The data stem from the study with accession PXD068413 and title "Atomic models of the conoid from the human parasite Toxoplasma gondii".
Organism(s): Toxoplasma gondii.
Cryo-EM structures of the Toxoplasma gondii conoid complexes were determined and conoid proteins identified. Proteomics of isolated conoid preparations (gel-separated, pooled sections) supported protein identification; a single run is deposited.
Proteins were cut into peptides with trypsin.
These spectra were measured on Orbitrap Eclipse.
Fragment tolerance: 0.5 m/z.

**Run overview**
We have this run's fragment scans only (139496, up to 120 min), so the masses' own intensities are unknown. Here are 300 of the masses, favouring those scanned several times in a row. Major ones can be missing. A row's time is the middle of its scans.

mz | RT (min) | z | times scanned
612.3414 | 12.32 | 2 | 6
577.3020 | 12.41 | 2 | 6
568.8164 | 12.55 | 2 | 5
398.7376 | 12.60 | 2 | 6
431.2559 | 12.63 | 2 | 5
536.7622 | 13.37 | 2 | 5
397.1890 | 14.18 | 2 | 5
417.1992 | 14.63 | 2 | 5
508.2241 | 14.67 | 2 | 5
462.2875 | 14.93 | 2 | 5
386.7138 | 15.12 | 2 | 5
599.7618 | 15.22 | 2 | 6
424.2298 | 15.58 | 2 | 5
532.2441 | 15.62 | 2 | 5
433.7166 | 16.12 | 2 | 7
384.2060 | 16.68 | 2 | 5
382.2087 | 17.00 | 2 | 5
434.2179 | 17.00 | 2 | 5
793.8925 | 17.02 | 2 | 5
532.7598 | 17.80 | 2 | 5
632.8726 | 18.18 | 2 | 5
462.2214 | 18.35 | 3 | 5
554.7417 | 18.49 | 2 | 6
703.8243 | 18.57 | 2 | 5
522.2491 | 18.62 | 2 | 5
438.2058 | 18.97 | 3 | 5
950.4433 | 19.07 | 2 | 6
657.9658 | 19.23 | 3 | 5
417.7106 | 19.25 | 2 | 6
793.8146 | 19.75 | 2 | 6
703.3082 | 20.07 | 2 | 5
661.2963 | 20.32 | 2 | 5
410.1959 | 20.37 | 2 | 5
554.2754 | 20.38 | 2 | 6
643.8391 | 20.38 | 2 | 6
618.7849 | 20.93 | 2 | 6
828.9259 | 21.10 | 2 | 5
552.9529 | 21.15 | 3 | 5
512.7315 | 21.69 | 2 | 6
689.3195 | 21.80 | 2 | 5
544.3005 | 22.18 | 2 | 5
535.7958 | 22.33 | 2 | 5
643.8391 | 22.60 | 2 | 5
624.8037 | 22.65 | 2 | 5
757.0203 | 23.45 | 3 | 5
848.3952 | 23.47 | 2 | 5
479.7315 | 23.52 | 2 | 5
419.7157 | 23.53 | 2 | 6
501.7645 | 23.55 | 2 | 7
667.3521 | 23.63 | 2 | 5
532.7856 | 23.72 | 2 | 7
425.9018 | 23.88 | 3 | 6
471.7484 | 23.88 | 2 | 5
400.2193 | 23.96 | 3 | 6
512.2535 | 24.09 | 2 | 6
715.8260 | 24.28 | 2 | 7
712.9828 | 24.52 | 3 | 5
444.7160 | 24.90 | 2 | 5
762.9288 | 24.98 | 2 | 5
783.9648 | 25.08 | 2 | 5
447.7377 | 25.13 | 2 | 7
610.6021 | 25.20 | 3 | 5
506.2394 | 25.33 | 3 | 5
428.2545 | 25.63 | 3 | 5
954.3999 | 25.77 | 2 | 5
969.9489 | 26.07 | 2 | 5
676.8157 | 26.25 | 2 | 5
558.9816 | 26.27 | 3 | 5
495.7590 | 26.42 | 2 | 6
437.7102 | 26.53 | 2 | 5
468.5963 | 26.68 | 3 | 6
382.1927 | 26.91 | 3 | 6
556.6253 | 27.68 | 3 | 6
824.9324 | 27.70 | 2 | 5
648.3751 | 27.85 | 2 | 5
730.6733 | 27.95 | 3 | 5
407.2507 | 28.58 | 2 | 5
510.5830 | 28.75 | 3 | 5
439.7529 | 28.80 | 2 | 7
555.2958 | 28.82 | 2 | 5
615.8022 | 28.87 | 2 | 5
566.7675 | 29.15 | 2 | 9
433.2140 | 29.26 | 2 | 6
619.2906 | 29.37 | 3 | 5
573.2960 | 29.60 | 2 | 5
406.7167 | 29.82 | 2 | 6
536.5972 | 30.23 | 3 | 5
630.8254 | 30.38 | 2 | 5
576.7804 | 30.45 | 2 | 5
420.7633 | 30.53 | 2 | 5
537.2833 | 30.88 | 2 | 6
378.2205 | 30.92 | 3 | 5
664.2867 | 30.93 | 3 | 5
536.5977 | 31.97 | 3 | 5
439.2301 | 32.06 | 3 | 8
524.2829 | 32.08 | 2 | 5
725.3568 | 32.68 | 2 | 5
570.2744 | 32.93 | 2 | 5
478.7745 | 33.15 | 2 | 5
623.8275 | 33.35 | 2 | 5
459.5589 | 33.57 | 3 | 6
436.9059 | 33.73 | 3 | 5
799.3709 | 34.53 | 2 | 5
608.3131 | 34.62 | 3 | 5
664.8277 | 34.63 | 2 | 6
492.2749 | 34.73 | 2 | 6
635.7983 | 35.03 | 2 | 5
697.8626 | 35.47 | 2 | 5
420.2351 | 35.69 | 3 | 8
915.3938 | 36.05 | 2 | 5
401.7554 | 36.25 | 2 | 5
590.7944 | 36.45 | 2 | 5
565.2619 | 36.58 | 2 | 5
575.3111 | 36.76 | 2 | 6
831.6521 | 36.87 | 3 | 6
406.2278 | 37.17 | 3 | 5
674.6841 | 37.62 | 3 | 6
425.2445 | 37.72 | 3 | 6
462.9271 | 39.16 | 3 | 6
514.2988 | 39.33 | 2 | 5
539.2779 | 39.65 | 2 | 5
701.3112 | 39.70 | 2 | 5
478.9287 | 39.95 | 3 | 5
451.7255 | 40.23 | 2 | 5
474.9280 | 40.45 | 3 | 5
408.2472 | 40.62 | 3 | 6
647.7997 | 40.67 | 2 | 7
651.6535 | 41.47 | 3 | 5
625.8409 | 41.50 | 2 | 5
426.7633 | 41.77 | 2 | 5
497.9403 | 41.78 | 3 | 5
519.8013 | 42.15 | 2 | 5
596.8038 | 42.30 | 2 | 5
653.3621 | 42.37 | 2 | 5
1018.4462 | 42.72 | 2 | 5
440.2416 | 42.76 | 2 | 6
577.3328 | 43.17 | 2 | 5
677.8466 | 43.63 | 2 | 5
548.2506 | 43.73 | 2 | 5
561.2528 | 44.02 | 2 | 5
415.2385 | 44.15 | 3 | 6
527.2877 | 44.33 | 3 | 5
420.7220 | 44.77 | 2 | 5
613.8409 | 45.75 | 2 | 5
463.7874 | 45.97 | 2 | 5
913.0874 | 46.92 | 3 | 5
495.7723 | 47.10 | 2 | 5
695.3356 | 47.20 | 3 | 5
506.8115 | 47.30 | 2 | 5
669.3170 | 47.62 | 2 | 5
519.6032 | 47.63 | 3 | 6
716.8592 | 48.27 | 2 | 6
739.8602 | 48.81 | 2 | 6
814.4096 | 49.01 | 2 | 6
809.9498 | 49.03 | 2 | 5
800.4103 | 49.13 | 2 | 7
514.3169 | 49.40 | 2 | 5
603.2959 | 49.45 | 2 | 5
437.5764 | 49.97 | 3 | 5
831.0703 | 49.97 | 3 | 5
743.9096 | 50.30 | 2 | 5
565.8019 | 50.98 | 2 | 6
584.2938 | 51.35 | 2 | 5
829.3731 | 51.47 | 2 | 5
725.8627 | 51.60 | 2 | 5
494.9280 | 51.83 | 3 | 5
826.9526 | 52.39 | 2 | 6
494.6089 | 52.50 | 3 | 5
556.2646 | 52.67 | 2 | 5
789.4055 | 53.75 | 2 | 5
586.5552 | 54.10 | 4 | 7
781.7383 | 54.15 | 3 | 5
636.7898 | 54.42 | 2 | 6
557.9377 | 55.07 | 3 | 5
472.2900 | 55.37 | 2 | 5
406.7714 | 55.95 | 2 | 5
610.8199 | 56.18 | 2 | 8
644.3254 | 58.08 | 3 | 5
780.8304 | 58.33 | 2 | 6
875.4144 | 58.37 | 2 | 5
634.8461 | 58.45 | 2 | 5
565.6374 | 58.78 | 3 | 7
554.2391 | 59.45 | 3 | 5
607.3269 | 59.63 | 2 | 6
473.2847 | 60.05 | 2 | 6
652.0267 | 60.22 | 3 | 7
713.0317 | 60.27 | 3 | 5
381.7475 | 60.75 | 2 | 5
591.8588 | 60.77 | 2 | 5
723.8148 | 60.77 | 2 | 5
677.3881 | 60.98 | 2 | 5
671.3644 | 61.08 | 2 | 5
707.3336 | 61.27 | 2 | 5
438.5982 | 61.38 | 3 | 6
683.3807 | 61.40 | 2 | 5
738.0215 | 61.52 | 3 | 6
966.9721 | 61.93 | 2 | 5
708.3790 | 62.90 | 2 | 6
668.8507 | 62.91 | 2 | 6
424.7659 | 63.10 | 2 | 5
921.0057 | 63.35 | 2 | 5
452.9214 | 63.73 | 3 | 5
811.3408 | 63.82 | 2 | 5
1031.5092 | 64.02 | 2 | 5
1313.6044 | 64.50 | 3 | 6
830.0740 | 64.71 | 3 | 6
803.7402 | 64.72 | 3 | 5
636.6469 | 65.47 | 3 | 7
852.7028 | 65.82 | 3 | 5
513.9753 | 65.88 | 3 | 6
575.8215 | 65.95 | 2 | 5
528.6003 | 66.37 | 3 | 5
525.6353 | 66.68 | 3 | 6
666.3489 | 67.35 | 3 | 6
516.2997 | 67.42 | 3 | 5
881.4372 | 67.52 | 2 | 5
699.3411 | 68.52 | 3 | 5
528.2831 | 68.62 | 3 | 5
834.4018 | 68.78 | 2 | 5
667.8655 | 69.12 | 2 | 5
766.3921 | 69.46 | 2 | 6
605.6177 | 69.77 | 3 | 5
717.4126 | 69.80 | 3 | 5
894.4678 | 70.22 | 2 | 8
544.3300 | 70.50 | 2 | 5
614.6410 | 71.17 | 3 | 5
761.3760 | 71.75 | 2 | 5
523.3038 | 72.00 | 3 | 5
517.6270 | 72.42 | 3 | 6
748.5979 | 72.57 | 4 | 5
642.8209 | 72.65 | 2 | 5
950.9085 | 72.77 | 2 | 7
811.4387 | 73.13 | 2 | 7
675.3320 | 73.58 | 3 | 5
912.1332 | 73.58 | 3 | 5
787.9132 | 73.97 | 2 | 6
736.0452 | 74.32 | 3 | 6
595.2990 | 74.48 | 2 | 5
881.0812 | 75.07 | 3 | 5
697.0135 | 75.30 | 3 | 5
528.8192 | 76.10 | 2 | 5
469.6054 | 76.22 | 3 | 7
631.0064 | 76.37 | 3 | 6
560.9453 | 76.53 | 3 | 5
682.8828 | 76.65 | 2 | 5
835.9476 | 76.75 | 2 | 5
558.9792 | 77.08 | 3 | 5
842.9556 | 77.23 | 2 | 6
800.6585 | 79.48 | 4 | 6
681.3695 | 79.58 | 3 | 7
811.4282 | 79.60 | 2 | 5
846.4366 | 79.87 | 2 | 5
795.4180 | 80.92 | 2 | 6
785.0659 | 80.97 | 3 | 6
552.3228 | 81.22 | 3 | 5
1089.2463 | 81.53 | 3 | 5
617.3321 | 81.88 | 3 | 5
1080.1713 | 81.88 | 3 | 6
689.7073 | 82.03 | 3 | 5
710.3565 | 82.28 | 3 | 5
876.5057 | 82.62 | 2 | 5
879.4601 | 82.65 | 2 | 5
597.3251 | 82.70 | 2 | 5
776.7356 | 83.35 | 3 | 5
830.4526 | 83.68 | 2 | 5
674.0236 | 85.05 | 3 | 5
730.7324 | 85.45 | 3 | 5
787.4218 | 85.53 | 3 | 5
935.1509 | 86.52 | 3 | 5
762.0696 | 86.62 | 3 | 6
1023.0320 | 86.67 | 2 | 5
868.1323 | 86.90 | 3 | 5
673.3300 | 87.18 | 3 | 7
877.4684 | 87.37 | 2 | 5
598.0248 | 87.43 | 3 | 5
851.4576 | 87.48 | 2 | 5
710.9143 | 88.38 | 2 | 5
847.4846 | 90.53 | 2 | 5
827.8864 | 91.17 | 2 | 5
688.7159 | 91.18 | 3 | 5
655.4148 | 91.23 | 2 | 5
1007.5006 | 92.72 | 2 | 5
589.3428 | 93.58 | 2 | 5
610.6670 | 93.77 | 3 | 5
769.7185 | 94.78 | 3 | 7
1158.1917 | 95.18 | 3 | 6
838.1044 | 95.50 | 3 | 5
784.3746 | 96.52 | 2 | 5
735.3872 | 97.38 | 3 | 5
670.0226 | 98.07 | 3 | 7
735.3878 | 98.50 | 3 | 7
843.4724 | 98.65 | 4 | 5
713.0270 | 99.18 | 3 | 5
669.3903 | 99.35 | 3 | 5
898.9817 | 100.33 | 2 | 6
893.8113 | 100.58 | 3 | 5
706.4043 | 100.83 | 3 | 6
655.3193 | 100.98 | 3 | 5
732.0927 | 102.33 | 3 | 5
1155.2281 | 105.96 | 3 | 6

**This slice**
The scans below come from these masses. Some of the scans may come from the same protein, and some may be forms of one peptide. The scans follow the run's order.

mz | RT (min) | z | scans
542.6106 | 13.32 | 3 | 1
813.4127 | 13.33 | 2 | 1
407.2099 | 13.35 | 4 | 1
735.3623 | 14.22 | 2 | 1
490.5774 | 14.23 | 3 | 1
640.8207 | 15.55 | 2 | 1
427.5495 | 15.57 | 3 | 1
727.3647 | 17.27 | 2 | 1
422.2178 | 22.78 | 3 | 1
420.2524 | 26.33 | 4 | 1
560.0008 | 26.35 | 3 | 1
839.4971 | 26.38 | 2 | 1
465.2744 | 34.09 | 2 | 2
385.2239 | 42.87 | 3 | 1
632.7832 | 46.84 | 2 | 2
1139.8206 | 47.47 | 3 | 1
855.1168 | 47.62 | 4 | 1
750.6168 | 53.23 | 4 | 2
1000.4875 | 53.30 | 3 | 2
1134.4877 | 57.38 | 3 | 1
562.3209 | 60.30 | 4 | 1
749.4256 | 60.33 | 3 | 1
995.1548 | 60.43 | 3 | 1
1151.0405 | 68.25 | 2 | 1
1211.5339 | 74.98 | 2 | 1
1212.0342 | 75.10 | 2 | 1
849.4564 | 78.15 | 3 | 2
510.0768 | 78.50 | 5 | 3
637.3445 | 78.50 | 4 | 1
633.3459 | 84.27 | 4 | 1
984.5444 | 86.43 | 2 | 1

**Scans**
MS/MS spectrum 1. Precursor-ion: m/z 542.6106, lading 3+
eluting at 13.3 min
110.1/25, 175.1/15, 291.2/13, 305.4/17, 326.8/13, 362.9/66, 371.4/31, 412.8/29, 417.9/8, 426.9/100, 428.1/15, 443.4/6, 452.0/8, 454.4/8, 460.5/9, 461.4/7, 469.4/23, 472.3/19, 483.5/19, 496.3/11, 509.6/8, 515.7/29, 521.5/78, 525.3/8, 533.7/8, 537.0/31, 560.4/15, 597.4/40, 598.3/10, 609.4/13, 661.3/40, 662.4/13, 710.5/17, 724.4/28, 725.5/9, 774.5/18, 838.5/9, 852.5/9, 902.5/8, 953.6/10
Top candidate: RTLTHDQITTM[+15.9949]HR
Confidence: 99%
Protein: Rhoptry metalloprotease toxolysin TLN1 (TLN1, S8G9G0)
Peak identities:
110.1: Imm-H
175.1: y1
305.4: b5++
362.9: b6++
371.4: b3
417.9: b7-H2O++
426.9: b7++
452.0: y7++
454.4: b4-H2O
472.3: b4
483.5: b8++
509.6: y8++
533.7: b9++
537.0: precursor-H2O+++
560.4: y4
609.4: b5
661.3: y5
662.4: y5 iso1
724.4: b6
725.5: b6 iso1
774.5: y6
852.5: b7
902.5: y7

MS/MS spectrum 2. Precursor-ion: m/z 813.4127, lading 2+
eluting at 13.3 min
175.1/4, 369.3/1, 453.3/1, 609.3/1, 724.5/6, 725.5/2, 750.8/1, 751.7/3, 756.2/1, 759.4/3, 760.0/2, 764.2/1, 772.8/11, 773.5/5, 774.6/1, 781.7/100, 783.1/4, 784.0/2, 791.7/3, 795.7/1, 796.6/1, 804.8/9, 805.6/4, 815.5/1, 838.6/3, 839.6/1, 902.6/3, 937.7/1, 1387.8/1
Same neutral mass as scan 1, at another charge and at about the same time. Recurring here: scan 1's b6, y1 and y7.
Top candidate: RTLTHDQITTM[+15.9949]HR
Confidence: 90%
Protein: Rhoptry metalloprotease toxolysin TLN1 (TLN1, S8G9G0)
Peak identities:
175.1: y1
724.5: b6
725.5: b6 iso1
804.8: precursor-H2O++
902.6: y7

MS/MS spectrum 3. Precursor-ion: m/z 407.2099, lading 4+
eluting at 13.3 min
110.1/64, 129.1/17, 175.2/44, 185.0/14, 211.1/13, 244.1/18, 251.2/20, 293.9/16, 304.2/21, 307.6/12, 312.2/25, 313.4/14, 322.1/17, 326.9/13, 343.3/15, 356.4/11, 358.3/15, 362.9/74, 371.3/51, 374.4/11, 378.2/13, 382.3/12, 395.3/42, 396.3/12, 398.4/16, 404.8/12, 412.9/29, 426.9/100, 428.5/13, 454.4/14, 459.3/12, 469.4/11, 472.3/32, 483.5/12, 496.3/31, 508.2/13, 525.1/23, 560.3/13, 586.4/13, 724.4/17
Same neutral mass as scan 1, in a different charge state and at about the same time. The peaks in common include scan 1's b3, b4, b6, b6++, b7++, b8++, y1 and y4.
Top candidate: RTLTHDQITTM[+15.9949]HR
Confidence: 99%
Protein: Rhoptry metalloprotease toxolysin TLN1 (TLN1, S8G9G0)
Peak identities:
110.1: Imm-H
129.1: a1
175.2: y1
312.2: y2
343.3: a3
362.9: b6++
371.3: b3
426.9: b7++
459.3: y3
472.3: b4
483.5: b8++
560.3: y4
724.4: b6

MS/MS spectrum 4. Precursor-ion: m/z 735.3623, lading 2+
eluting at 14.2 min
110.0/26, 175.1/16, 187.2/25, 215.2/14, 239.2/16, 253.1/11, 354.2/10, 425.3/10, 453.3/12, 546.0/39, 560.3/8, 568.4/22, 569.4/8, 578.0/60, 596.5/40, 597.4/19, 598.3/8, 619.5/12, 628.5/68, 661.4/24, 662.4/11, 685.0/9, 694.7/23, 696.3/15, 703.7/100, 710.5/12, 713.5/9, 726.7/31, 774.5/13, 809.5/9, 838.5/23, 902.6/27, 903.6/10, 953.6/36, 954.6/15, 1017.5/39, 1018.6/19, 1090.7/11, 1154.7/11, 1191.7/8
Compared with scan 1, the neutral mass is about 156.10 Da lighter. Shared peaks include that scan's y1, y4, y5, y6 and y7. Shifted by that mass: scan 1's b3 to 215.2 (b2 here), b5 to 453.3 (b4 here), b6 to 568.4 (b5 here), b7 to 696.3 (b6 here).
Top candidate: TLTHDQITTM[+15.9949]HR
Confidence: 99%
Protein: Rhoptry metalloprotease toxolysin TLN1 (TLN1, S8G9G0)
Peak identities:
110.0: Imm-H
175.1: y1
187.2: a2
215.2: b2
425.3: a4
453.3: b4
560.3: y4
568.4: b5
569.4: b5 iso1
578.0: y9++
619.5: y10-H2O++
628.5: y10++
661.4: y5
662.4: y5 iso1
685.0: y11++
696.3: b6
726.7: precursor-H2O++
774.5: y6
809.5: b7
902.6: y7
903.6: y7 iso1
1017.5: y8
1018.6: y8 iso1
1154.7: y9

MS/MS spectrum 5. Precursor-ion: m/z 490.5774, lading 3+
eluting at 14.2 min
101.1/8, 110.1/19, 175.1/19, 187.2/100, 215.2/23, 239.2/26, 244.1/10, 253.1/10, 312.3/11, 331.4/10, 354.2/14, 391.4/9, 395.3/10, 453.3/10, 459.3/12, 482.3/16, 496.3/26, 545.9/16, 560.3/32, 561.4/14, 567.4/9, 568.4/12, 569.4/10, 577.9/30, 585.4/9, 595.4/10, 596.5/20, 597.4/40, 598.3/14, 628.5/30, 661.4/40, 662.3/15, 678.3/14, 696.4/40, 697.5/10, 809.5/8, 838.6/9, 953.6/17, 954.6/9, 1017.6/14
Same neutral mass as scan 4, at another charge and at about the same time. Recurring here: that scan's b6, b7, y1, y4, y5, y8, y9++ and y10++.
Top candidate: TLTHDQITTM[+15.9949]HR
Confidence: 99%
Protein: Rhoptry metalloprotease toxolysin TLN1 (TLN1, S8G9G0)
Peak identities:
110.1: Imm-H
175.1: y1
187.2: a2
215.2: b2
312.3: y2
331.4: y5++
453.3: b4
459.3: y3
560.3: y4
561.4: y4 iso1
568.4: b5
577.9: y9++
628.5: y10++
661.4: y5
662.3: y5 iso1
678.3: b6-H2O
696.4: b6
697.5: b6 iso1
809.5: b7
1017.6: y8

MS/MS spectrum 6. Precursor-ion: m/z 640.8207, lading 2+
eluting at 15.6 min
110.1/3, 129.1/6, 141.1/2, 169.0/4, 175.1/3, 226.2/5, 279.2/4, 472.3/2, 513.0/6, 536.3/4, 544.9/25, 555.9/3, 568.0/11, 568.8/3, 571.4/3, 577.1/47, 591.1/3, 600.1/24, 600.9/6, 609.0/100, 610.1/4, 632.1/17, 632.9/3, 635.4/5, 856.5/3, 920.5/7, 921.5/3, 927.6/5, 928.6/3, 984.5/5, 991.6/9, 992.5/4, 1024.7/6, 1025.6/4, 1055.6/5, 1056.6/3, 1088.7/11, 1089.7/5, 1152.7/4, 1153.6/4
Top candidate: KPASM[+15.9949]DVTLM[+15.9949]R
Confidence: 99%
Protein: Rhoptry metalloprotease toxolysin TLN1 (TLN1, S8G9G0)
Peak identities:
175.1: y1
226.2: b2
279.2: b3-H2O
536.3: y4
544.9: b10-H2O++
568.0: y10-H2O++
577.1: y10++
632.1: precursor-H2O++
635.4: y5
984.5: y8
1055.6: y9
1056.6: y9 iso1
1088.7: b10-H2O
1152.7: y10
1153.6: y10 iso1

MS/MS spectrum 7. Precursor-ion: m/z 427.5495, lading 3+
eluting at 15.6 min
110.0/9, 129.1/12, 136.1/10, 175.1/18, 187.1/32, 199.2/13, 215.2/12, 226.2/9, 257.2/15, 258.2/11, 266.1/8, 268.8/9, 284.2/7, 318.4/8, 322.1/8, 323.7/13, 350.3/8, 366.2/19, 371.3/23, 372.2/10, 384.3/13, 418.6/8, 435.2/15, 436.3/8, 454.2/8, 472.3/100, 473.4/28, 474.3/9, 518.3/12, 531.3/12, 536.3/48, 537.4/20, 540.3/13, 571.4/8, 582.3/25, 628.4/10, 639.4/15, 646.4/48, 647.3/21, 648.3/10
The same neutral mass as scan 6, at another charge and at about the same time. Recurring here: scan 6's b2, y1 and y4.
Top candidate: KPASM[+15.9949]DVTLM[+15.9949]R
Confidence: 99%
Protein: Rhoptry metalloprotease toxolysin TLN1 (TLN1, S8G9G0)
Peak identities:
175.1: y1
226.2: b2
257.2: b5-H2O++
266.1: b5++
268.8: y4++
318.4: y5++
322.1: y2
323.7: b6++
366.2: b4-H2O
384.3: b4
435.2: y3
518.3: y4-H2O
531.3: b5
536.3: y4
537.4: y4 iso1
646.4: b6
647.3: b6 iso1

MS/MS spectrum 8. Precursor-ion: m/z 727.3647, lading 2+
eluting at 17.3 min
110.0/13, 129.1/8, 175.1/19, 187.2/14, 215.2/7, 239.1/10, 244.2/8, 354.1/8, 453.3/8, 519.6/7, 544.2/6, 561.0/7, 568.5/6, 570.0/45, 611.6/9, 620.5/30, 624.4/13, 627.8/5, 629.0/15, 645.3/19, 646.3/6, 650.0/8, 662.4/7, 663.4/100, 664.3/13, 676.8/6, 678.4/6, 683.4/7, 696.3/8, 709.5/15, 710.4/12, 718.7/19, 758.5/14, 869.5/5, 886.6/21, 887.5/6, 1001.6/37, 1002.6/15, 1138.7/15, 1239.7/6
Against scan 4, the neutral mass is about 16.00 Da lighter. Recurring here: that scan's b2, b4, b5, b6 and y1. Shifted by that mass: scan 4's y4 to 544.2, y5 to 645.3, y6 to 758.5, y7 to 886.6, y8 to 1001.6.
Top candidate: TLTHDQITTMHR
Confidence: 99%
Protein: Rhoptry metalloprotease toxolysin TLN1 (TLN1, S8G9G0)
Peak identities:
110.0: Imm-H
175.1: y1
187.2: a2
215.2: b2
453.3: b4
544.2: y4
561.0: y9-H2O++
568.5: b5
570.0: y9++
620.5: y10++
645.3: y5
646.3: y5 iso1
676.8: y11++
678.4: b6-H2O
696.3: b6
718.7: precursor-H2O++
758.5: y6
869.5: y7-NH3
886.6: y7
887.5: y7 iso1
1001.6: y8
1002.6: y8 iso1
1138.7: y9
1239.7: y10

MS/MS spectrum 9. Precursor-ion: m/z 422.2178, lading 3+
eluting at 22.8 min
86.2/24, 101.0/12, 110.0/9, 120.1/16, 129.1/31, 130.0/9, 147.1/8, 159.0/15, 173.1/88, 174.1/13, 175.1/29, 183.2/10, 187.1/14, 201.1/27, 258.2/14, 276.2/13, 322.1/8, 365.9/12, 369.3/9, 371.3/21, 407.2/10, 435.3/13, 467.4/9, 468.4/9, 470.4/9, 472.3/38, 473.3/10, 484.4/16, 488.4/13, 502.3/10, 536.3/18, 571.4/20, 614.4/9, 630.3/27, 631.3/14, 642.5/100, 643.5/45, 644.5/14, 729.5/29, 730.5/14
Relative to scan 7, the neutral mass is about 16.00 Da lighter. The peaks in common include scan 7's y1, y2, y3 and y4. Shifted by that mass, divided by the ion's charge: that scan's b5++ to 258.2, b6 to 630.3.
Top candidate: KPASMDVTLM[+15.9949]R
Confidence: 99%
Protein: Rhoptry metalloprotease toxolysin TLN1 (TLN1, S8G9G0)
Peak identities:
86.2: Imm-L/I
101.0: a1
175.1: y1
258.2: b5++
322.1: y2
435.3: y3
472.3: b9++
536.3: y4
630.3: b6
631.3: b6 iso1
729.5: b7
730.5: b7 iso1

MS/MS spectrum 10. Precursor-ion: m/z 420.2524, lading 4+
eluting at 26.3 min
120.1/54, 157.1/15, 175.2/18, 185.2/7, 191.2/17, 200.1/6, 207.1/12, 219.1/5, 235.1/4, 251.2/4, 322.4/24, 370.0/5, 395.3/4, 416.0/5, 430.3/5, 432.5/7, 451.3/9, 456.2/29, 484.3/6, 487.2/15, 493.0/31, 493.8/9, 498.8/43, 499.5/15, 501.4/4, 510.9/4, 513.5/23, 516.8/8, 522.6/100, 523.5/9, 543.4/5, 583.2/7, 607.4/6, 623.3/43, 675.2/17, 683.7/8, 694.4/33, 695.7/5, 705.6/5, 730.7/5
Top candidate: IAQALRPVGEAAAVRR
Confidence: 99%
Protein: Rhoptry metalloprotease toxolysin TLN1 (TLN1, S8G9G0)
Peak identities:
175.2: y1
185.2: b2
251.2: y4++
322.4: y6++
430.3: y3
456.2: y13+++ or y9-H2O++
484.3: y4-NH3
498.8: y14+++
501.4: y4
513.5: y10++
522.6: y15+++
683.7: y13++

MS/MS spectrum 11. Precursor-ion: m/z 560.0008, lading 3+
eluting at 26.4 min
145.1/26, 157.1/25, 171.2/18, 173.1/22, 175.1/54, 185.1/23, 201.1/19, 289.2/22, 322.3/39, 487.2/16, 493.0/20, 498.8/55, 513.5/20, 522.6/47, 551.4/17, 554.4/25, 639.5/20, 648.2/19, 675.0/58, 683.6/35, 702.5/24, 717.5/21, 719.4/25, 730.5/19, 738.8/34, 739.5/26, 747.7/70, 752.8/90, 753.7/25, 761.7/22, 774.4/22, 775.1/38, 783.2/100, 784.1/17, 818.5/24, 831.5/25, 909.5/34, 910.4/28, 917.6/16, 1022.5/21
The same neutral mass as scan 10, at another charge and at about the same time. Shared peaks include scan 10's b2, y1, y6++, y10++, y13++, y14+++ and y15+++.
Top candidate: IAQALRPVGEAAAVRR
Confidence: 90%
Protein: Rhoptry metalloprotease toxolysin TLN1 (TLN1, S8G9G0)
Peak identities:
175.1: y1
185.1: b2
322.3: y6++
498.8: y14+++
513.5: y10++
522.6: y15+++
648.2: y12++
683.6: y13++
747.7: y14++
752.8: b15++
783.2: y15++
831.5: b8-H2O

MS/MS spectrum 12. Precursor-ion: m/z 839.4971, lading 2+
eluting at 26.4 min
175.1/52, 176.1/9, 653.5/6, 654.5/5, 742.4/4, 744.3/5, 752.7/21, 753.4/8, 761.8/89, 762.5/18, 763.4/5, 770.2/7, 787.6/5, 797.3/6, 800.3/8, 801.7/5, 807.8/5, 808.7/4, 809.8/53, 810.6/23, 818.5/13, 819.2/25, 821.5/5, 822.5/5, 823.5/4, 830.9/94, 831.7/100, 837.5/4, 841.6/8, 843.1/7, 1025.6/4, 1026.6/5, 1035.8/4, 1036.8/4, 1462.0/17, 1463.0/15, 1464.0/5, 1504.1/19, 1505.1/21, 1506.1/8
Top candidate: IAQALRPVGEAAAVRR
Confidence: 60%
Protein: Rhoptry metalloprotease toxolysin TLN1 (TLN1, S8G9G0), if the peptide is right
Peak identities:
175.1: y1
653.5: b6
752.7: b15++
821.5: a8
830.9: precursor-H2O++
1025.6: y10
1035.8: b10
1504.1: b15
1505.1: b15 iso1

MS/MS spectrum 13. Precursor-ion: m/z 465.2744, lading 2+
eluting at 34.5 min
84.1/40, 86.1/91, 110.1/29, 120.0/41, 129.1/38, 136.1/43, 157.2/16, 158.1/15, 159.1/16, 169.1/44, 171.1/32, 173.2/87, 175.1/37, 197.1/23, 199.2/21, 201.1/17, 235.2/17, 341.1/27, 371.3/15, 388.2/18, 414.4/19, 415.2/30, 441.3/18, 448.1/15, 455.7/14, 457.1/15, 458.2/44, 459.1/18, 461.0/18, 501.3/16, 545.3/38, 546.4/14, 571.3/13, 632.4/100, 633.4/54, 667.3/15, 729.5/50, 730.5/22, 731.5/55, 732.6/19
Top candidate: TPVSSLGIR
Confidence: 98%
Protein: Rhoptry metalloprotease toxolysin TLN1 (TLN1, S8G9G0)
Peak identities:
86.1: Imm-L/I
157.2: y1-H2O
171.1: a2
175.1: y1
199.2: b2
441.3: y4-NH3
458.2: y4
459.1: y4 iso1
545.3: y5
546.4: y5 iso1
632.4: y6
633.4: y6 iso1
731.5: y7
732.6: y7 iso1

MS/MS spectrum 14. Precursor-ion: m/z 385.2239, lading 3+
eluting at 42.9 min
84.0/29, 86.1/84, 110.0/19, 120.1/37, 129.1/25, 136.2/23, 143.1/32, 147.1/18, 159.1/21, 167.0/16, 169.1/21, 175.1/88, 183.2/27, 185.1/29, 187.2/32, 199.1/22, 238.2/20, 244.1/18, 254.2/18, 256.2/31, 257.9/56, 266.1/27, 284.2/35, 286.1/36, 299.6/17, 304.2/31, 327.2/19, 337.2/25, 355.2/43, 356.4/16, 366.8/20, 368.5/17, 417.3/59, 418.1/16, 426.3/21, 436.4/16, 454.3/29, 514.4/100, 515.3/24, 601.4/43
Top candidate: APSVVVSPIER
Confidence: 99%
Protein: Rhoptry metalloprotease toxolysin TLN1 (TLN1, S8G9G0)
Peak identities:
86.1: Imm-L/I
169.1: b2
175.1: y1
238.2: b3-H2O
256.2: b3
257.9: y4++
304.2: y2
327.2: a4
337.2: b4-H2O
355.2: b4
417.3: y3
418.1: y3 iso1
454.3: b5
514.4: y4
515.3: y4 iso1
601.4: y5

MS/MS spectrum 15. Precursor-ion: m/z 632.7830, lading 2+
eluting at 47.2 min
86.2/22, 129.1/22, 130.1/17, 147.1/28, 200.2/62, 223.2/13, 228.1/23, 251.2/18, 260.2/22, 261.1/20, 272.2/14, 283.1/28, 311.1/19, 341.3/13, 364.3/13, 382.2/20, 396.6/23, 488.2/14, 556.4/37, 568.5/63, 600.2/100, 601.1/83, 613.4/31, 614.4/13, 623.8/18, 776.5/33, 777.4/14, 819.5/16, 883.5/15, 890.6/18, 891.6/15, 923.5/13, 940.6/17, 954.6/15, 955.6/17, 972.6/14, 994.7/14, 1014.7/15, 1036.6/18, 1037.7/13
Top candidate: M[+15.9949]YAALFEM[+15.9949]EK
Confidence: 90%
Protein: Rhoptry metalloprotease toxolysin TLN1 (TLN1, S8G9G0)
Peak identities:
86.2: Imm-L/I
129.1: y1-H2O
147.1: y1
283.1: a2
311.1: b2
364.3: b3-H2O
382.2: b3
623.8: precursor-H2O++
883.5: y7
954.6: y8

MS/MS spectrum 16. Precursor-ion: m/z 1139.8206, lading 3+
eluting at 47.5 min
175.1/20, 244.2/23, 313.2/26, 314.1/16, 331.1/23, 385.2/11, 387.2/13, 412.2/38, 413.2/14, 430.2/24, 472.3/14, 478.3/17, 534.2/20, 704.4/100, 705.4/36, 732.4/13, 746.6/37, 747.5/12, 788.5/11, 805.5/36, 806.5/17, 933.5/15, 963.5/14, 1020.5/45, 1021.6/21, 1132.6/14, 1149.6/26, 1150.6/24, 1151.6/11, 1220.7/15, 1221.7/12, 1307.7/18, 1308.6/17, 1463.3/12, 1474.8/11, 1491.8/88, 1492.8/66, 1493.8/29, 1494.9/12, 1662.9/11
Top candidate: QDSVPSSDM[+15.9949]PTSTETLSM[+15.9949]PSSAESQTPESTDR
Confidence: 90%
Protein: Rhoptry metalloprotease toxolysin TLN1 (TLN1, S8G9G0)
Peak identities:
175.1: y1
244.2: b2
313.2: b3-H2O
331.1: b3
412.2: b4-H2O
413.2: b4-H2O iso1
430.2: b4
478.3: y4
704.4: y6
705.4: y6 iso1
746.6: y14++
788.5: y7-NH3 or a8
805.5: y7
806.5: y7 iso1
933.5: y8
963.5: b9
1020.5: y9
1021.6: y9 iso1
1132.6: y10-NH3
1149.6: y10
1220.7: y11
1221.7: y11 iso1
1307.7: y12
1308.6: y12 iso1
1474.8: y14-NH3
1491.8: y14
1492.8: y14 iso1

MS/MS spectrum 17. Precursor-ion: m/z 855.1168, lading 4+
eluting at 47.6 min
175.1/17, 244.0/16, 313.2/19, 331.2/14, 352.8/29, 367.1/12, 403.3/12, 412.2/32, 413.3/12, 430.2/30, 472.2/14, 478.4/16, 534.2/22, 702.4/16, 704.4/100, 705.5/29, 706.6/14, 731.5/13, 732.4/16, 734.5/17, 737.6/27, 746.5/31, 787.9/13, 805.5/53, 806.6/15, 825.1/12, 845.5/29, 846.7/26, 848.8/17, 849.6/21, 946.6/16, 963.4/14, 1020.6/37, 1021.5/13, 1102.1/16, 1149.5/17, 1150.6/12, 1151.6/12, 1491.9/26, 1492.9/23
Same neutral mass as scan 16, in a different charge state and at about the same time. Recurring here: that scan's y1, y4, y6, y7, y9, y10, y14 and y14++.
Top candidate: QDSVPSSDM[+15.9949]PTSTETLSM[+15.9949]PSSAESQTPESTDR
Confidence: 90%
Protein: Rhoptry metalloprotease toxolysin TLN1 (TLN1, S8G9G0)
Peak identities:
175.1: y1
244.0: b2
313.2: b3-H2O
331.2: b3
352.8: y6++
403.3: y7++
412.2: b4-H2O
413.3: b4-H2O iso1
430.2: b4
478.4: y4
704.4: y6
705.5: y6 iso1
746.5: y14++
805.5: y7
806.6: y7 iso1
963.4: b9
1020.6: y9
1021.5: y9 iso1
1149.5: y10
1150.6: y10 iso1
1491.9: y14
1492.9: y14 iso1

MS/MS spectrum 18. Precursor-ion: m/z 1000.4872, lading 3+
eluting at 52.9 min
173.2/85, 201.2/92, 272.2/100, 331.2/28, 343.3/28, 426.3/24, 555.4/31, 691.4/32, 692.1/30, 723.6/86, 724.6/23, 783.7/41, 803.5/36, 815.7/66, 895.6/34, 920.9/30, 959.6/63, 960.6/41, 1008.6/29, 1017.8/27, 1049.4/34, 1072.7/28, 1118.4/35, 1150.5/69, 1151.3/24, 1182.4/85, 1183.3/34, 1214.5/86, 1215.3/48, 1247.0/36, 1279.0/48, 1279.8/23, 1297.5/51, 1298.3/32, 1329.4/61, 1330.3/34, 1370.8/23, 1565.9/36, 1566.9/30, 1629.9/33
Top candidate: SLAATEGASDEKPIPSPM[+15.9949]ELGVTM[+15.9949]SHGVR
Confidence: 99%
Protein: Rhoptry metalloprotease toxolysin TLN1 (TLN1, S8G9G0)
Peak identities:
173.2: a2
201.2: b2
272.2: b3
331.2: y3
343.3: b4
426.3: b5-H2O
555.4: y5
723.6: y13++
803.5: y7
815.7: y15++
920.9: y17++
959.6: y9
960.6: y9 iso1
1049.4: y19++
1072.7: y10
1150.5: y21++
1214.5: y23++
1279.0: y24++
1329.4: y25++
1370.8: b14
1629.9: y15

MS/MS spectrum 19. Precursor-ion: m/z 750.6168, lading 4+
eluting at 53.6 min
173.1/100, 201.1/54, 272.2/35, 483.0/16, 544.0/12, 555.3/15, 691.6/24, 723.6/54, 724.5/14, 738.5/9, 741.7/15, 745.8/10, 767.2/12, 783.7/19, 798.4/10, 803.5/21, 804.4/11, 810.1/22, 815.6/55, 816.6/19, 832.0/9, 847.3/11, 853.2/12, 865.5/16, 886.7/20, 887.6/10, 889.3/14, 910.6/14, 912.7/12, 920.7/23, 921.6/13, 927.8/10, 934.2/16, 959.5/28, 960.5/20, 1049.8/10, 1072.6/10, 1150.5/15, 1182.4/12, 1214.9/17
The same neutral mass as scan 18, at another charge. Recurring here: scan 18's y5, y7, y9, y10, y13++, y15++, y17++ and y21++.
Top candidate: SLAATEGASDEKPIPSPM[+15.9949]ELGVTM[+15.9949]SHGVR
Confidence: 99%
Protein: Rhoptry metalloprotease toxolysin TLN1 (TLN1, S8G9G0)
Peak identities:
173.1: a2
201.1: b2
272.2: b3
544.0: y15+++
555.3: y5
723.6: y13++
767.2: y14++ or y21+++
803.5: y7
804.4: y7 iso1
810.1: y23+++
815.6: y15++
853.2: y24+++
886.7: y25+++
920.7: y17++
934.2: y27+++
959.5: y9
960.5: y9 iso1
1049.8: b21++
1072.6: y10
1150.5: y21++

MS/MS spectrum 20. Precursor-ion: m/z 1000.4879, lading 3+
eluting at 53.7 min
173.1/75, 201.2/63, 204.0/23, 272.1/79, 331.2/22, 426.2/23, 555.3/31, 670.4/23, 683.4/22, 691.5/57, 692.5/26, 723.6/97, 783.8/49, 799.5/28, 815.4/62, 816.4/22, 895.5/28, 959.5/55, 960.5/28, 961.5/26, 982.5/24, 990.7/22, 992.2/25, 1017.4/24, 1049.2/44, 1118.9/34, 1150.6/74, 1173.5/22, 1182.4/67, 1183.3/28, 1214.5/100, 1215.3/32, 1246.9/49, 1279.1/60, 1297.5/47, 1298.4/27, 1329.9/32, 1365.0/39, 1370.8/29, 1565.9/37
Same precursor as scan 18. Recurring here: that scan's b14, y3, y5, y9, y13++, y15++, y19++ and y23++.
Top candidate: SLAATEGASDEKPIPSPM[+15.9949]ELGVTM[+15.9949]SHGVR
Confidence: 90%
Protein: Rhoptry metalloprotease toxolysin TLN1 (TLN1, S8G9G0)
Peak identities:
173.1: a2
201.2: b2
272.1: b3
331.2: y3
426.2: b5-H2O
555.3: y5
683.4: b8-H2O
723.6: y13++
815.4: y15++
959.5: y9
960.5: y9 iso1
1049.2: y19++
1214.5: y23++
1365.0: y26++
1370.8: b14

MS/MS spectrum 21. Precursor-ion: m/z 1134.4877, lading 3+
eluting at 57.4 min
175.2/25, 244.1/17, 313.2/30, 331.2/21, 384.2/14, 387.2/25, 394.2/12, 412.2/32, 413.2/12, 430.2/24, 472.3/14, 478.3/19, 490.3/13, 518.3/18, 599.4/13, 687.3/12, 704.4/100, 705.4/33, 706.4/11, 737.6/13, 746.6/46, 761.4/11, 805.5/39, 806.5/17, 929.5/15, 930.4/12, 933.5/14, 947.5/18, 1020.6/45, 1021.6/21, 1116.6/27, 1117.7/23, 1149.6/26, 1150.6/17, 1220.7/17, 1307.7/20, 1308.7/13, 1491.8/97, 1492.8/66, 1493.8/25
Compared with scan 17, this peptide measures about 16.00 Da lighter. Recurring here: that scan's y1, y4, y6, y7, y9, y10, y14 and y14++. Shifted by that mass: that scan's b9 to 947.5.
Top candidate: QDSVPSSDMPTSTETLSM[+15.9949]PSSAESQTPESTDR
Confidence: 90%
Protein: Rhoptry metalloprotease toxolysin TLN1 (TLN1, S8G9G0)
Peak identities:
175.2: y1
244.1: b2
313.2: b3-H2O
331.2: b3
412.2: b4-H2O
430.2: b4
478.3: y4
687.3: y6-NH3
704.4: y6
705.4: y6 iso1
746.6: y14++
805.5: y7
806.5: y7 iso1
929.5: b9-H2O
933.5: y8
947.5: b9
1020.6: y9
1021.6: y9 iso1
1149.6: y10
1150.6: y10 iso1
1220.7: y11
1307.7: y12
1308.7: y12 iso1
1491.8: y14
1492.8: y14 iso1

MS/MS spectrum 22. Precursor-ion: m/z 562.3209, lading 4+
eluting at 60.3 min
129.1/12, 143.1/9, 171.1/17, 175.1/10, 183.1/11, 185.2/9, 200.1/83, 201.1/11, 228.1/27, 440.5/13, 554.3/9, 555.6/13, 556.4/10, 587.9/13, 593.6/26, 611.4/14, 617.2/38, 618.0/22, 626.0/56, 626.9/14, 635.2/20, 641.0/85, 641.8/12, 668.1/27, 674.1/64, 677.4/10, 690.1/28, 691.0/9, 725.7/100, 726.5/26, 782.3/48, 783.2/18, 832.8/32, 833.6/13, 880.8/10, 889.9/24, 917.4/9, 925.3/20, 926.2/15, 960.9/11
Top candidate: NIVAANTIAKPTISSFSSLRR
Confidence: 99%
Protein: Rhoptry metalloprotease toxolysin TLN1 (TLN1, S8G9G0)
Peak identities:
175.1: y1
200.1: a2
228.1: b2
555.6: y15+++
593.6: y16+++
617.2: y17+++
626.0: y11++
641.0: y18+++
674.1: y19+++
690.1: y12++
725.7: y13++
782.3: y14++
832.8: y15++
889.9: y16++
925.3: y17++
960.9: y18++

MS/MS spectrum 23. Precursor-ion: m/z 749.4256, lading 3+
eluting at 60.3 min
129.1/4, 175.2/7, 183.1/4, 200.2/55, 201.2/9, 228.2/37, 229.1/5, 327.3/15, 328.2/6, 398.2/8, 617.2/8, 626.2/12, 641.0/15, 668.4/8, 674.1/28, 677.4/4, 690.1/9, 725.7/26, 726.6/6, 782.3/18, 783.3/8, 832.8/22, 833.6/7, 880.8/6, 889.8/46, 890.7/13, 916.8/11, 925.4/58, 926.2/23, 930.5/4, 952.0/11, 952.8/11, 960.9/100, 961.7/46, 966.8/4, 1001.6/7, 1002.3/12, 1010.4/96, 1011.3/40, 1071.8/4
The same neutral mass as scan 22, at another charge and at about the same time. Recurring here: that scan's y13++, y14++, y15++, y16++, y17++, y18++, y18+++ and y19+++.
Top candidate: NIVAANTIAKPTISSFSSLRR
Confidence: 99%
Protein: Rhoptry metalloprotease toxolysin TLN1 (TLN1, S8G9G0)
Peak identities:
175.2: y1
200.2: a2
228.2: b2
327.3: b3
398.2: b4
617.2: y17+++ or y11-H2O++
626.2: y11++
641.0: y18+++
674.1: y19+++
690.1: y12++
725.7: y13++
782.3: y14++
832.8: y15++
889.8: y16++
925.4: y17++
952.0: y18-H2O++ or y18-NH3++
960.9: y18++
1010.4: y19++

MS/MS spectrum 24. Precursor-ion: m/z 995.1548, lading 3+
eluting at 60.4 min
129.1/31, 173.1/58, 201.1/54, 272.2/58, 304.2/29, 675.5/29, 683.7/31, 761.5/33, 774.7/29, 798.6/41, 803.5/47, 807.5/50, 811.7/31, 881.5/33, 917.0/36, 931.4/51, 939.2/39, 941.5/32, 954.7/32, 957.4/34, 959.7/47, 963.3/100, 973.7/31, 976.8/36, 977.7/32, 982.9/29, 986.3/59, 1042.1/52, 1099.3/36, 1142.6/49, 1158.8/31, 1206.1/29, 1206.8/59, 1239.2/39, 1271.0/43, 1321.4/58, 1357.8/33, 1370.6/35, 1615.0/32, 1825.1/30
Against scan 19, this peptide measures about 16.00 Da lighter. Recurring here: scan 19's b2, b3, y7 and y9. Shifted by that mass, divided by the ion's charge: scan 19's y15++ to 807.5, y25+++ to 881.5.
Top candidate: SLAATEGASDEKPIPSPMELGVTM[+15.9949]SHGVR
Confidence: 90%
Protein: Rhoptry metalloprotease toxolysin TLN1 (TLN1, S8G9G0)
Peak identities:
173.1: a2
201.1: b2
272.2: b3
803.5: y7
807.5: y15++
881.5: y25+++
959.7: y9
976.8: y18++
1206.1: y23++ or b24-H2O++
1271.0: y24++
1321.4: y25++
1370.6: b14

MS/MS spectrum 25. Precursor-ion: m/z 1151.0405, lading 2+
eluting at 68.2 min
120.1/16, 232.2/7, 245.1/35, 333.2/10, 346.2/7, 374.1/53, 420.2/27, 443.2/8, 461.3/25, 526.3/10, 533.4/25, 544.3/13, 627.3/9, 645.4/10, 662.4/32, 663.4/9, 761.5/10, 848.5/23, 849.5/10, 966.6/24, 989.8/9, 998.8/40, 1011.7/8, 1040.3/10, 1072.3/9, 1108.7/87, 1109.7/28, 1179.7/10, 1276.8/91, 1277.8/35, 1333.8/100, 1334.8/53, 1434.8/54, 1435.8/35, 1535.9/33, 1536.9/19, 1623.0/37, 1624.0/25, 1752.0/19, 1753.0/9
Top candidate: ASFPM[+15.9949]ESTTGPAPYSVELSTGR
Confidence: 99%
Protein: Rhoptry metalloprotease toxolysin TLN1 (TLN1, S8G9G0)
Peak identities:
120.1: Imm-F
232.2: y2
333.2: y3
420.2: y4
533.4: y5
645.4: y6-NH3
662.4: y6
663.4: y6 iso1
761.5: y7
848.5: y8
989.8: y19-H2O++
998.8: y19++
1011.7: y9
1072.3: y20++
1108.7: y10
1109.7: y10 iso1
1179.7: y11
1276.8: y12
1277.8: y12 iso1
1333.8: y13
1334.8: y13 iso1
1434.8: y14
1435.8: y14 iso1
1535.9: y15
1536.9: y15 iso1
1623.0: y16
1624.0: y16 iso1
1752.0: y17
1753.0: y17 iso1

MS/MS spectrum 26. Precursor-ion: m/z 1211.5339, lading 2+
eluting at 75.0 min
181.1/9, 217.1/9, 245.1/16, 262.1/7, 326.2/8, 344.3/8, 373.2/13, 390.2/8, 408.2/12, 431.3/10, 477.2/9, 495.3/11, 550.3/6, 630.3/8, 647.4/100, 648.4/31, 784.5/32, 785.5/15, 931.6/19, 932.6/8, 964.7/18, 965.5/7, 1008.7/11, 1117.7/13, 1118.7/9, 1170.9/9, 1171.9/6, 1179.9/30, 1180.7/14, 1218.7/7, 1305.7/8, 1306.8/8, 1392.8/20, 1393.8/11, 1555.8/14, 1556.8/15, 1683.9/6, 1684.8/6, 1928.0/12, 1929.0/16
Top candidate: M[+15.9949]PYSPFQYSSTWFHPSSNSR
Confidence: 99%
Protein: Rhoptry metalloprotease toxolysin TLN1 (TLN1, S8G9G0)
Peak identities:
217.1: a2
245.1: b2
262.1: y2
390.2: b3-H2O
408.2: b3
477.2: b4-H2O
495.3: b4
550.3: y5
630.3: y6-NH3
647.4: y6
648.4: y6 iso1
784.5: y7
785.5: y7 iso1
931.6: y8
932.6: y8 iso1
964.7: y16++
1117.7: y9 or b9
1218.7: y10
1392.8: y12
1393.8: y12 iso1
1555.8: y13
1556.8: y13 iso1
1683.9: y14
1684.8: y14 iso1
1928.0: y16
1929.0: y16 iso1

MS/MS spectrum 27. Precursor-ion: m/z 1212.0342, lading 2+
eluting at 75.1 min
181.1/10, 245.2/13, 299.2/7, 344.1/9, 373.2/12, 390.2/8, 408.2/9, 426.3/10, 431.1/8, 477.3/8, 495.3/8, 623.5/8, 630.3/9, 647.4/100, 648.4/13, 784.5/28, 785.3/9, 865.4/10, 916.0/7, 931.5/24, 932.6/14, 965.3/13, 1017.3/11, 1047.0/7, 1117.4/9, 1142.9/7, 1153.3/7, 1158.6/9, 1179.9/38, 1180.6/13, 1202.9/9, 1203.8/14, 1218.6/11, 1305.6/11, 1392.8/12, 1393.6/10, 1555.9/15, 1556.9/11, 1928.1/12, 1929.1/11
Top candidate: M[+15.9949]PYSPFQYSSTWFHPSSNSR selected as M+1
Confidence: 99%
Protein: Rhoptry metalloprotease toxolysin TLN1 (TLN1, S8G9G0)
Peak identities:
245.2: b2
390.2: b3-H2O
408.2: b3
477.3: b4-H2O
495.3: b4
630.3: y6-NH3
647.4: y6
648.4: y6 iso1
784.5: y7
916.0: y15++
931.5: y8
932.6: y8 iso1
1117.4: b9 or y9
1218.6: y10
1305.6: b11 or y11
1392.8: y12
1393.6: y12 iso1
1555.9: y13
1556.9: y13 iso1

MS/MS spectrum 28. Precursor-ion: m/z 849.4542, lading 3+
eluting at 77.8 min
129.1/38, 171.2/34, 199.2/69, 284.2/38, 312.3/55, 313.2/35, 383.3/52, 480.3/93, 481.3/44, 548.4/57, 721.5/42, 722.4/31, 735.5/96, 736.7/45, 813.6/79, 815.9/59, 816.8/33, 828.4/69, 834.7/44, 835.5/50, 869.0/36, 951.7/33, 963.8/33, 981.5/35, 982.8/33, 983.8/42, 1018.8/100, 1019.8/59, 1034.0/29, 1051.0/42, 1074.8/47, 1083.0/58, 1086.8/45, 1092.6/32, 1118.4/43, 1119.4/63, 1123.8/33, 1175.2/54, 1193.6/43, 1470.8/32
Top candidate: TPLAQANDAVLELIM[+15.9949]HPHVPVHK
Confidence: 99%
Protein: Rhoptry metalloprotease toxolysin TLN1 (TLN1, S8G9G0)
Peak identities:
129.1: y1-H2O
171.2: a2
199.2: b2
284.2: y2
312.3: b3
383.3: y3 or b4
480.3: y4
813.6: y7
815.9: y22+++
869.0: y15++
981.5: b10
1018.8: y18++
1034.0: b19++
1083.0: y19++ or b20++
1118.4: y20++

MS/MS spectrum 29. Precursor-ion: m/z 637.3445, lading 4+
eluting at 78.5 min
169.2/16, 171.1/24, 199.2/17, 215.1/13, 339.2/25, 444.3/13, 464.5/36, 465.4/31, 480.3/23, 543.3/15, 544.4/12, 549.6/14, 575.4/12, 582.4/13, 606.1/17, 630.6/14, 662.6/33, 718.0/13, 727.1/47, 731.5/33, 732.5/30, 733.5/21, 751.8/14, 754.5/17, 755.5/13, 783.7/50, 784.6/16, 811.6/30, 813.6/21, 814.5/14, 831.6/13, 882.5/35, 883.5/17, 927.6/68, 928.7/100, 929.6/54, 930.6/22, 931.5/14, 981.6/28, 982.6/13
Same neutral mass as scan 28, in a different charge state. The peaks in common include scan 28's b2, b10, y4 and y7.
Top candidate: TPLAQANDAVLELIM[+15.9949]HPHVPVHK
Confidence: 99%
Protein: Rhoptry metalloprotease toxolysin TLN1 (TLN1, S8G9G0)
Peak identities:
199.2: b2
480.3: y4
549.6: y9++
582.4: b6
606.1: y10++
662.6: y11++
718.0: y12-H2O++
727.1: y12++
783.7: y13++
811.6: b8
813.6: y7
814.5: y7 iso1
882.5: b9
883.5: b9 iso1
981.6: b10
982.6: b10 iso1

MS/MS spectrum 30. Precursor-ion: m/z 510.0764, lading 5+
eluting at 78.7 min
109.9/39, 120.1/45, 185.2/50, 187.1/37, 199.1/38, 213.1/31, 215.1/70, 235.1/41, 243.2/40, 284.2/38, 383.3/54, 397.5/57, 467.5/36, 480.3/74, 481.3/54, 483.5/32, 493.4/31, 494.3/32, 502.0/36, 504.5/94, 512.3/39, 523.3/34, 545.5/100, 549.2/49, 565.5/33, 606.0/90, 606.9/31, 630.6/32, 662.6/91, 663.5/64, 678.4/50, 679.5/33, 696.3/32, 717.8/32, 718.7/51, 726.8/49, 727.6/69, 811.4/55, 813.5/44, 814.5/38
The same neutral mass as scan 29, at another charge and at about the same time. The peaks in common include that scan's b2, b8, y4, y7 and y11++.
Top candidate: TPLAQANDAVLELIM[+15.9949]HPHVPVHK
Confidence: 99%
Protein: Rhoptry metalloprotease toxolysin TLN1 (TLN1, S8G9G0)
Peak identities:
199.1: b2
284.2: y2
383.3: y3 or b4
480.3: y4
493.4: b5-H2O
662.6: y11++
678.4: b7-H2O
696.3: b7
811.4: b8
813.5: y7

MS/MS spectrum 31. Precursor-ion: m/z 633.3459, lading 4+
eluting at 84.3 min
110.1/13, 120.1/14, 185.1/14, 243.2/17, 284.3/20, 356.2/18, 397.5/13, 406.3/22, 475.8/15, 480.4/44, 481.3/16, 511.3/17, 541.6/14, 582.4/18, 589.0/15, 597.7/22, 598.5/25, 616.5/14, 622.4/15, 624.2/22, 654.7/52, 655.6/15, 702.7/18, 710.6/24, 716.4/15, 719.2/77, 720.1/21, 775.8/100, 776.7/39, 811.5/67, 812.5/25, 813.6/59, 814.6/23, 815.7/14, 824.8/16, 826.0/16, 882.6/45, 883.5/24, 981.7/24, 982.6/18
Relative to scan 28, this peptide measures about 15.99 Da lighter. Recurring here: that scan's b10, y2, y4 and y7.
Top candidate: TPLAQANDAVLELIMHPHVPVHK
Confidence: 98%
Protein: Rhoptry metalloprotease toxolysin TLN1 (TLN1, S8G9G0)
Peak identities:
110.1: Imm-H
284.3: y2
475.8: y8++
480.4: y4
481.3: y4 iso1
511.3: b5
541.6: y9++
582.4: b6
654.7: y11++
716.4: y6 or b14-H2O++
719.2: y12++
775.8: y13++
811.5: b8
812.5: b8 iso1
813.6: y7
814.6: y7 iso1
882.6: b9
883.5: b9 iso1
981.7: b10
982.6: b10 iso1

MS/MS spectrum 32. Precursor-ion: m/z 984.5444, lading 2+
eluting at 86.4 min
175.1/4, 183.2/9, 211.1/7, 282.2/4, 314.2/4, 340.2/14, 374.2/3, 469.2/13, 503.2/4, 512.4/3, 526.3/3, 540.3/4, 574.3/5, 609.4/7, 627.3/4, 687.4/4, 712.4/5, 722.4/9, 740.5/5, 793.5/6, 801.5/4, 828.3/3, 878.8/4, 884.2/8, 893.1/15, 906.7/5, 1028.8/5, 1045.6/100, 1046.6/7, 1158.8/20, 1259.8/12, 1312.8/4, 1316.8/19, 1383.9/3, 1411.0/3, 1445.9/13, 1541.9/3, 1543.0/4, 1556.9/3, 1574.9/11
Top candidate: VLTLSAAGFSDKLDYVLR
Confidence: 90%
Protein: Rhoptry metalloprotease toxolysin TLN1 (TLN1, S8G9G0)
Peak identities:
175.1: y1
314.2: b3
878.8: y16++
906.7: y7
1045.6: b11-NH3
1046.6: b11-NH3 iso1
1312.8: y11
1383.9: y12
1541.9: y14

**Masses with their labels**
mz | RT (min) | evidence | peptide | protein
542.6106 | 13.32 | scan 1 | RTLTHDQITTM[+15.9949]HR | TLN1
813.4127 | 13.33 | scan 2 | RTLTHDQITTM[+15.9949]HR | TLN1
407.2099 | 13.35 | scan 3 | RTLTHDQITTM[+15.9949]HR | TLN1
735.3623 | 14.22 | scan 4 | TLTHDQITTM[+15.9949]HR | TLN1
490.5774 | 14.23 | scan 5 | TLTHDQITTM[+15.9949]HR | TLN1
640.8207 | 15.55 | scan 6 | KPASM[+15.9949]DVTLM[+15.9949]R | TLN1
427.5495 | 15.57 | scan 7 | KPASM[+15.9949]DVTLM[+15.9949]R | TLN1
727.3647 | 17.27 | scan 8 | TLTHDQITTMHR | TLN1
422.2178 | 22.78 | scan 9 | KPASMDVTLM[+15.9949]R | TLN1
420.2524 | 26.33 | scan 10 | IAQALRPVGEAAAVRR | TLN1
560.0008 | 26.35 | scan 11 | IAQALRPVGEAAAVRR | TLN1
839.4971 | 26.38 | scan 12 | IAQALRPVGEAAAVRR (uncertain) | TLN1, if the peptide is right
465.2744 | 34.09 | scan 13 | TPVSSLGIR | TLN1
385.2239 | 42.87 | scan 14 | APSVVVSPIER | TLN1
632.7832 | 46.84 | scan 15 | M[+15.9949]YAALFEM[+15.9949]EK | TLN1
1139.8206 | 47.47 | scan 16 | QDSVPSSDM[+15.9949]PTSTETLSM[+15.9949]PSSAESQTPESTDR | TLN1
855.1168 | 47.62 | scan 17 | QDSVPSSDM[+15.9949]PTSTETLSM[+15.9949]PSSAESQTPESTDR | TLN1
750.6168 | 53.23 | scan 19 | SLAATEGASDEKPIPSPM[+15.9949]ELGVTM[+15.9949]SHGVR | TLN1
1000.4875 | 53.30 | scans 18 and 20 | SLAATEGASDEKPIPSPM[+15.9949]ELGVTM[+15.9949]SHGVR | TLN1
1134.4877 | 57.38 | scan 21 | QDSVPSSDMPTSTETLSM[+15.9949]PSSAESQTPESTDR | TLN1
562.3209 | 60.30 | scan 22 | NIVAANTIAKPTISSFSSLRR | TLN1
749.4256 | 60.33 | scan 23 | NIVAANTIAKPTISSFSSLRR | TLN1
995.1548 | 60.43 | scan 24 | SLAATEGASDEKPIPSPMELGVTM[+15.9949]SHGVR | TLN1
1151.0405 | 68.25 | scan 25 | ASFPM[+15.9949]ESTTGPAPYSVELSTGR | TLN1
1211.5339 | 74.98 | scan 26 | M[+15.9949]PYSPFQYSSTWFHPSSNSR | TLN1
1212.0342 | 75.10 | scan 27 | M[+15.9949]PYSPFQYSSTWFHPSSNSR selected as M+1 | TLN1
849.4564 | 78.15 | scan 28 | TPLAQANDAVLELIM[+15.9949]HPHVPVHK | TLN1
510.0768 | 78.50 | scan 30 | TPLAQANDAVLELIM[+15.9949]HPHVPVHK | TLN1
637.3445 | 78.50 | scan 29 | TPLAQANDAVLELIM[+15.9949]HPHVPVHK | TLN1
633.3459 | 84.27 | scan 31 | TPLAQANDAVLELIMHPHVPVHK | TLN1
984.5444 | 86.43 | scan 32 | VLTLSAAGFSDKLDYVLR | TLN1

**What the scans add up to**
- Scans 1, 2, 3, 4, 5, 6, 7, 8, 9, 10, 11, 13, 14, 15, 16, 17, 18, 19, 20, 21, 22, 23, 24, 25, 26, 27, 28, 29, 30, 31 and 32: 14 peptides of Rhoptry metalloprotease toxolysin TLN1 (TLN1, S8G9G0). These scans cover residues 687-704, 709-737, 775-807, 853-885, 938-958, 970-1023, 1178-1188, 1206-1221 and 1233-1252 of its 1645 residues. Scan 12 may belong here too.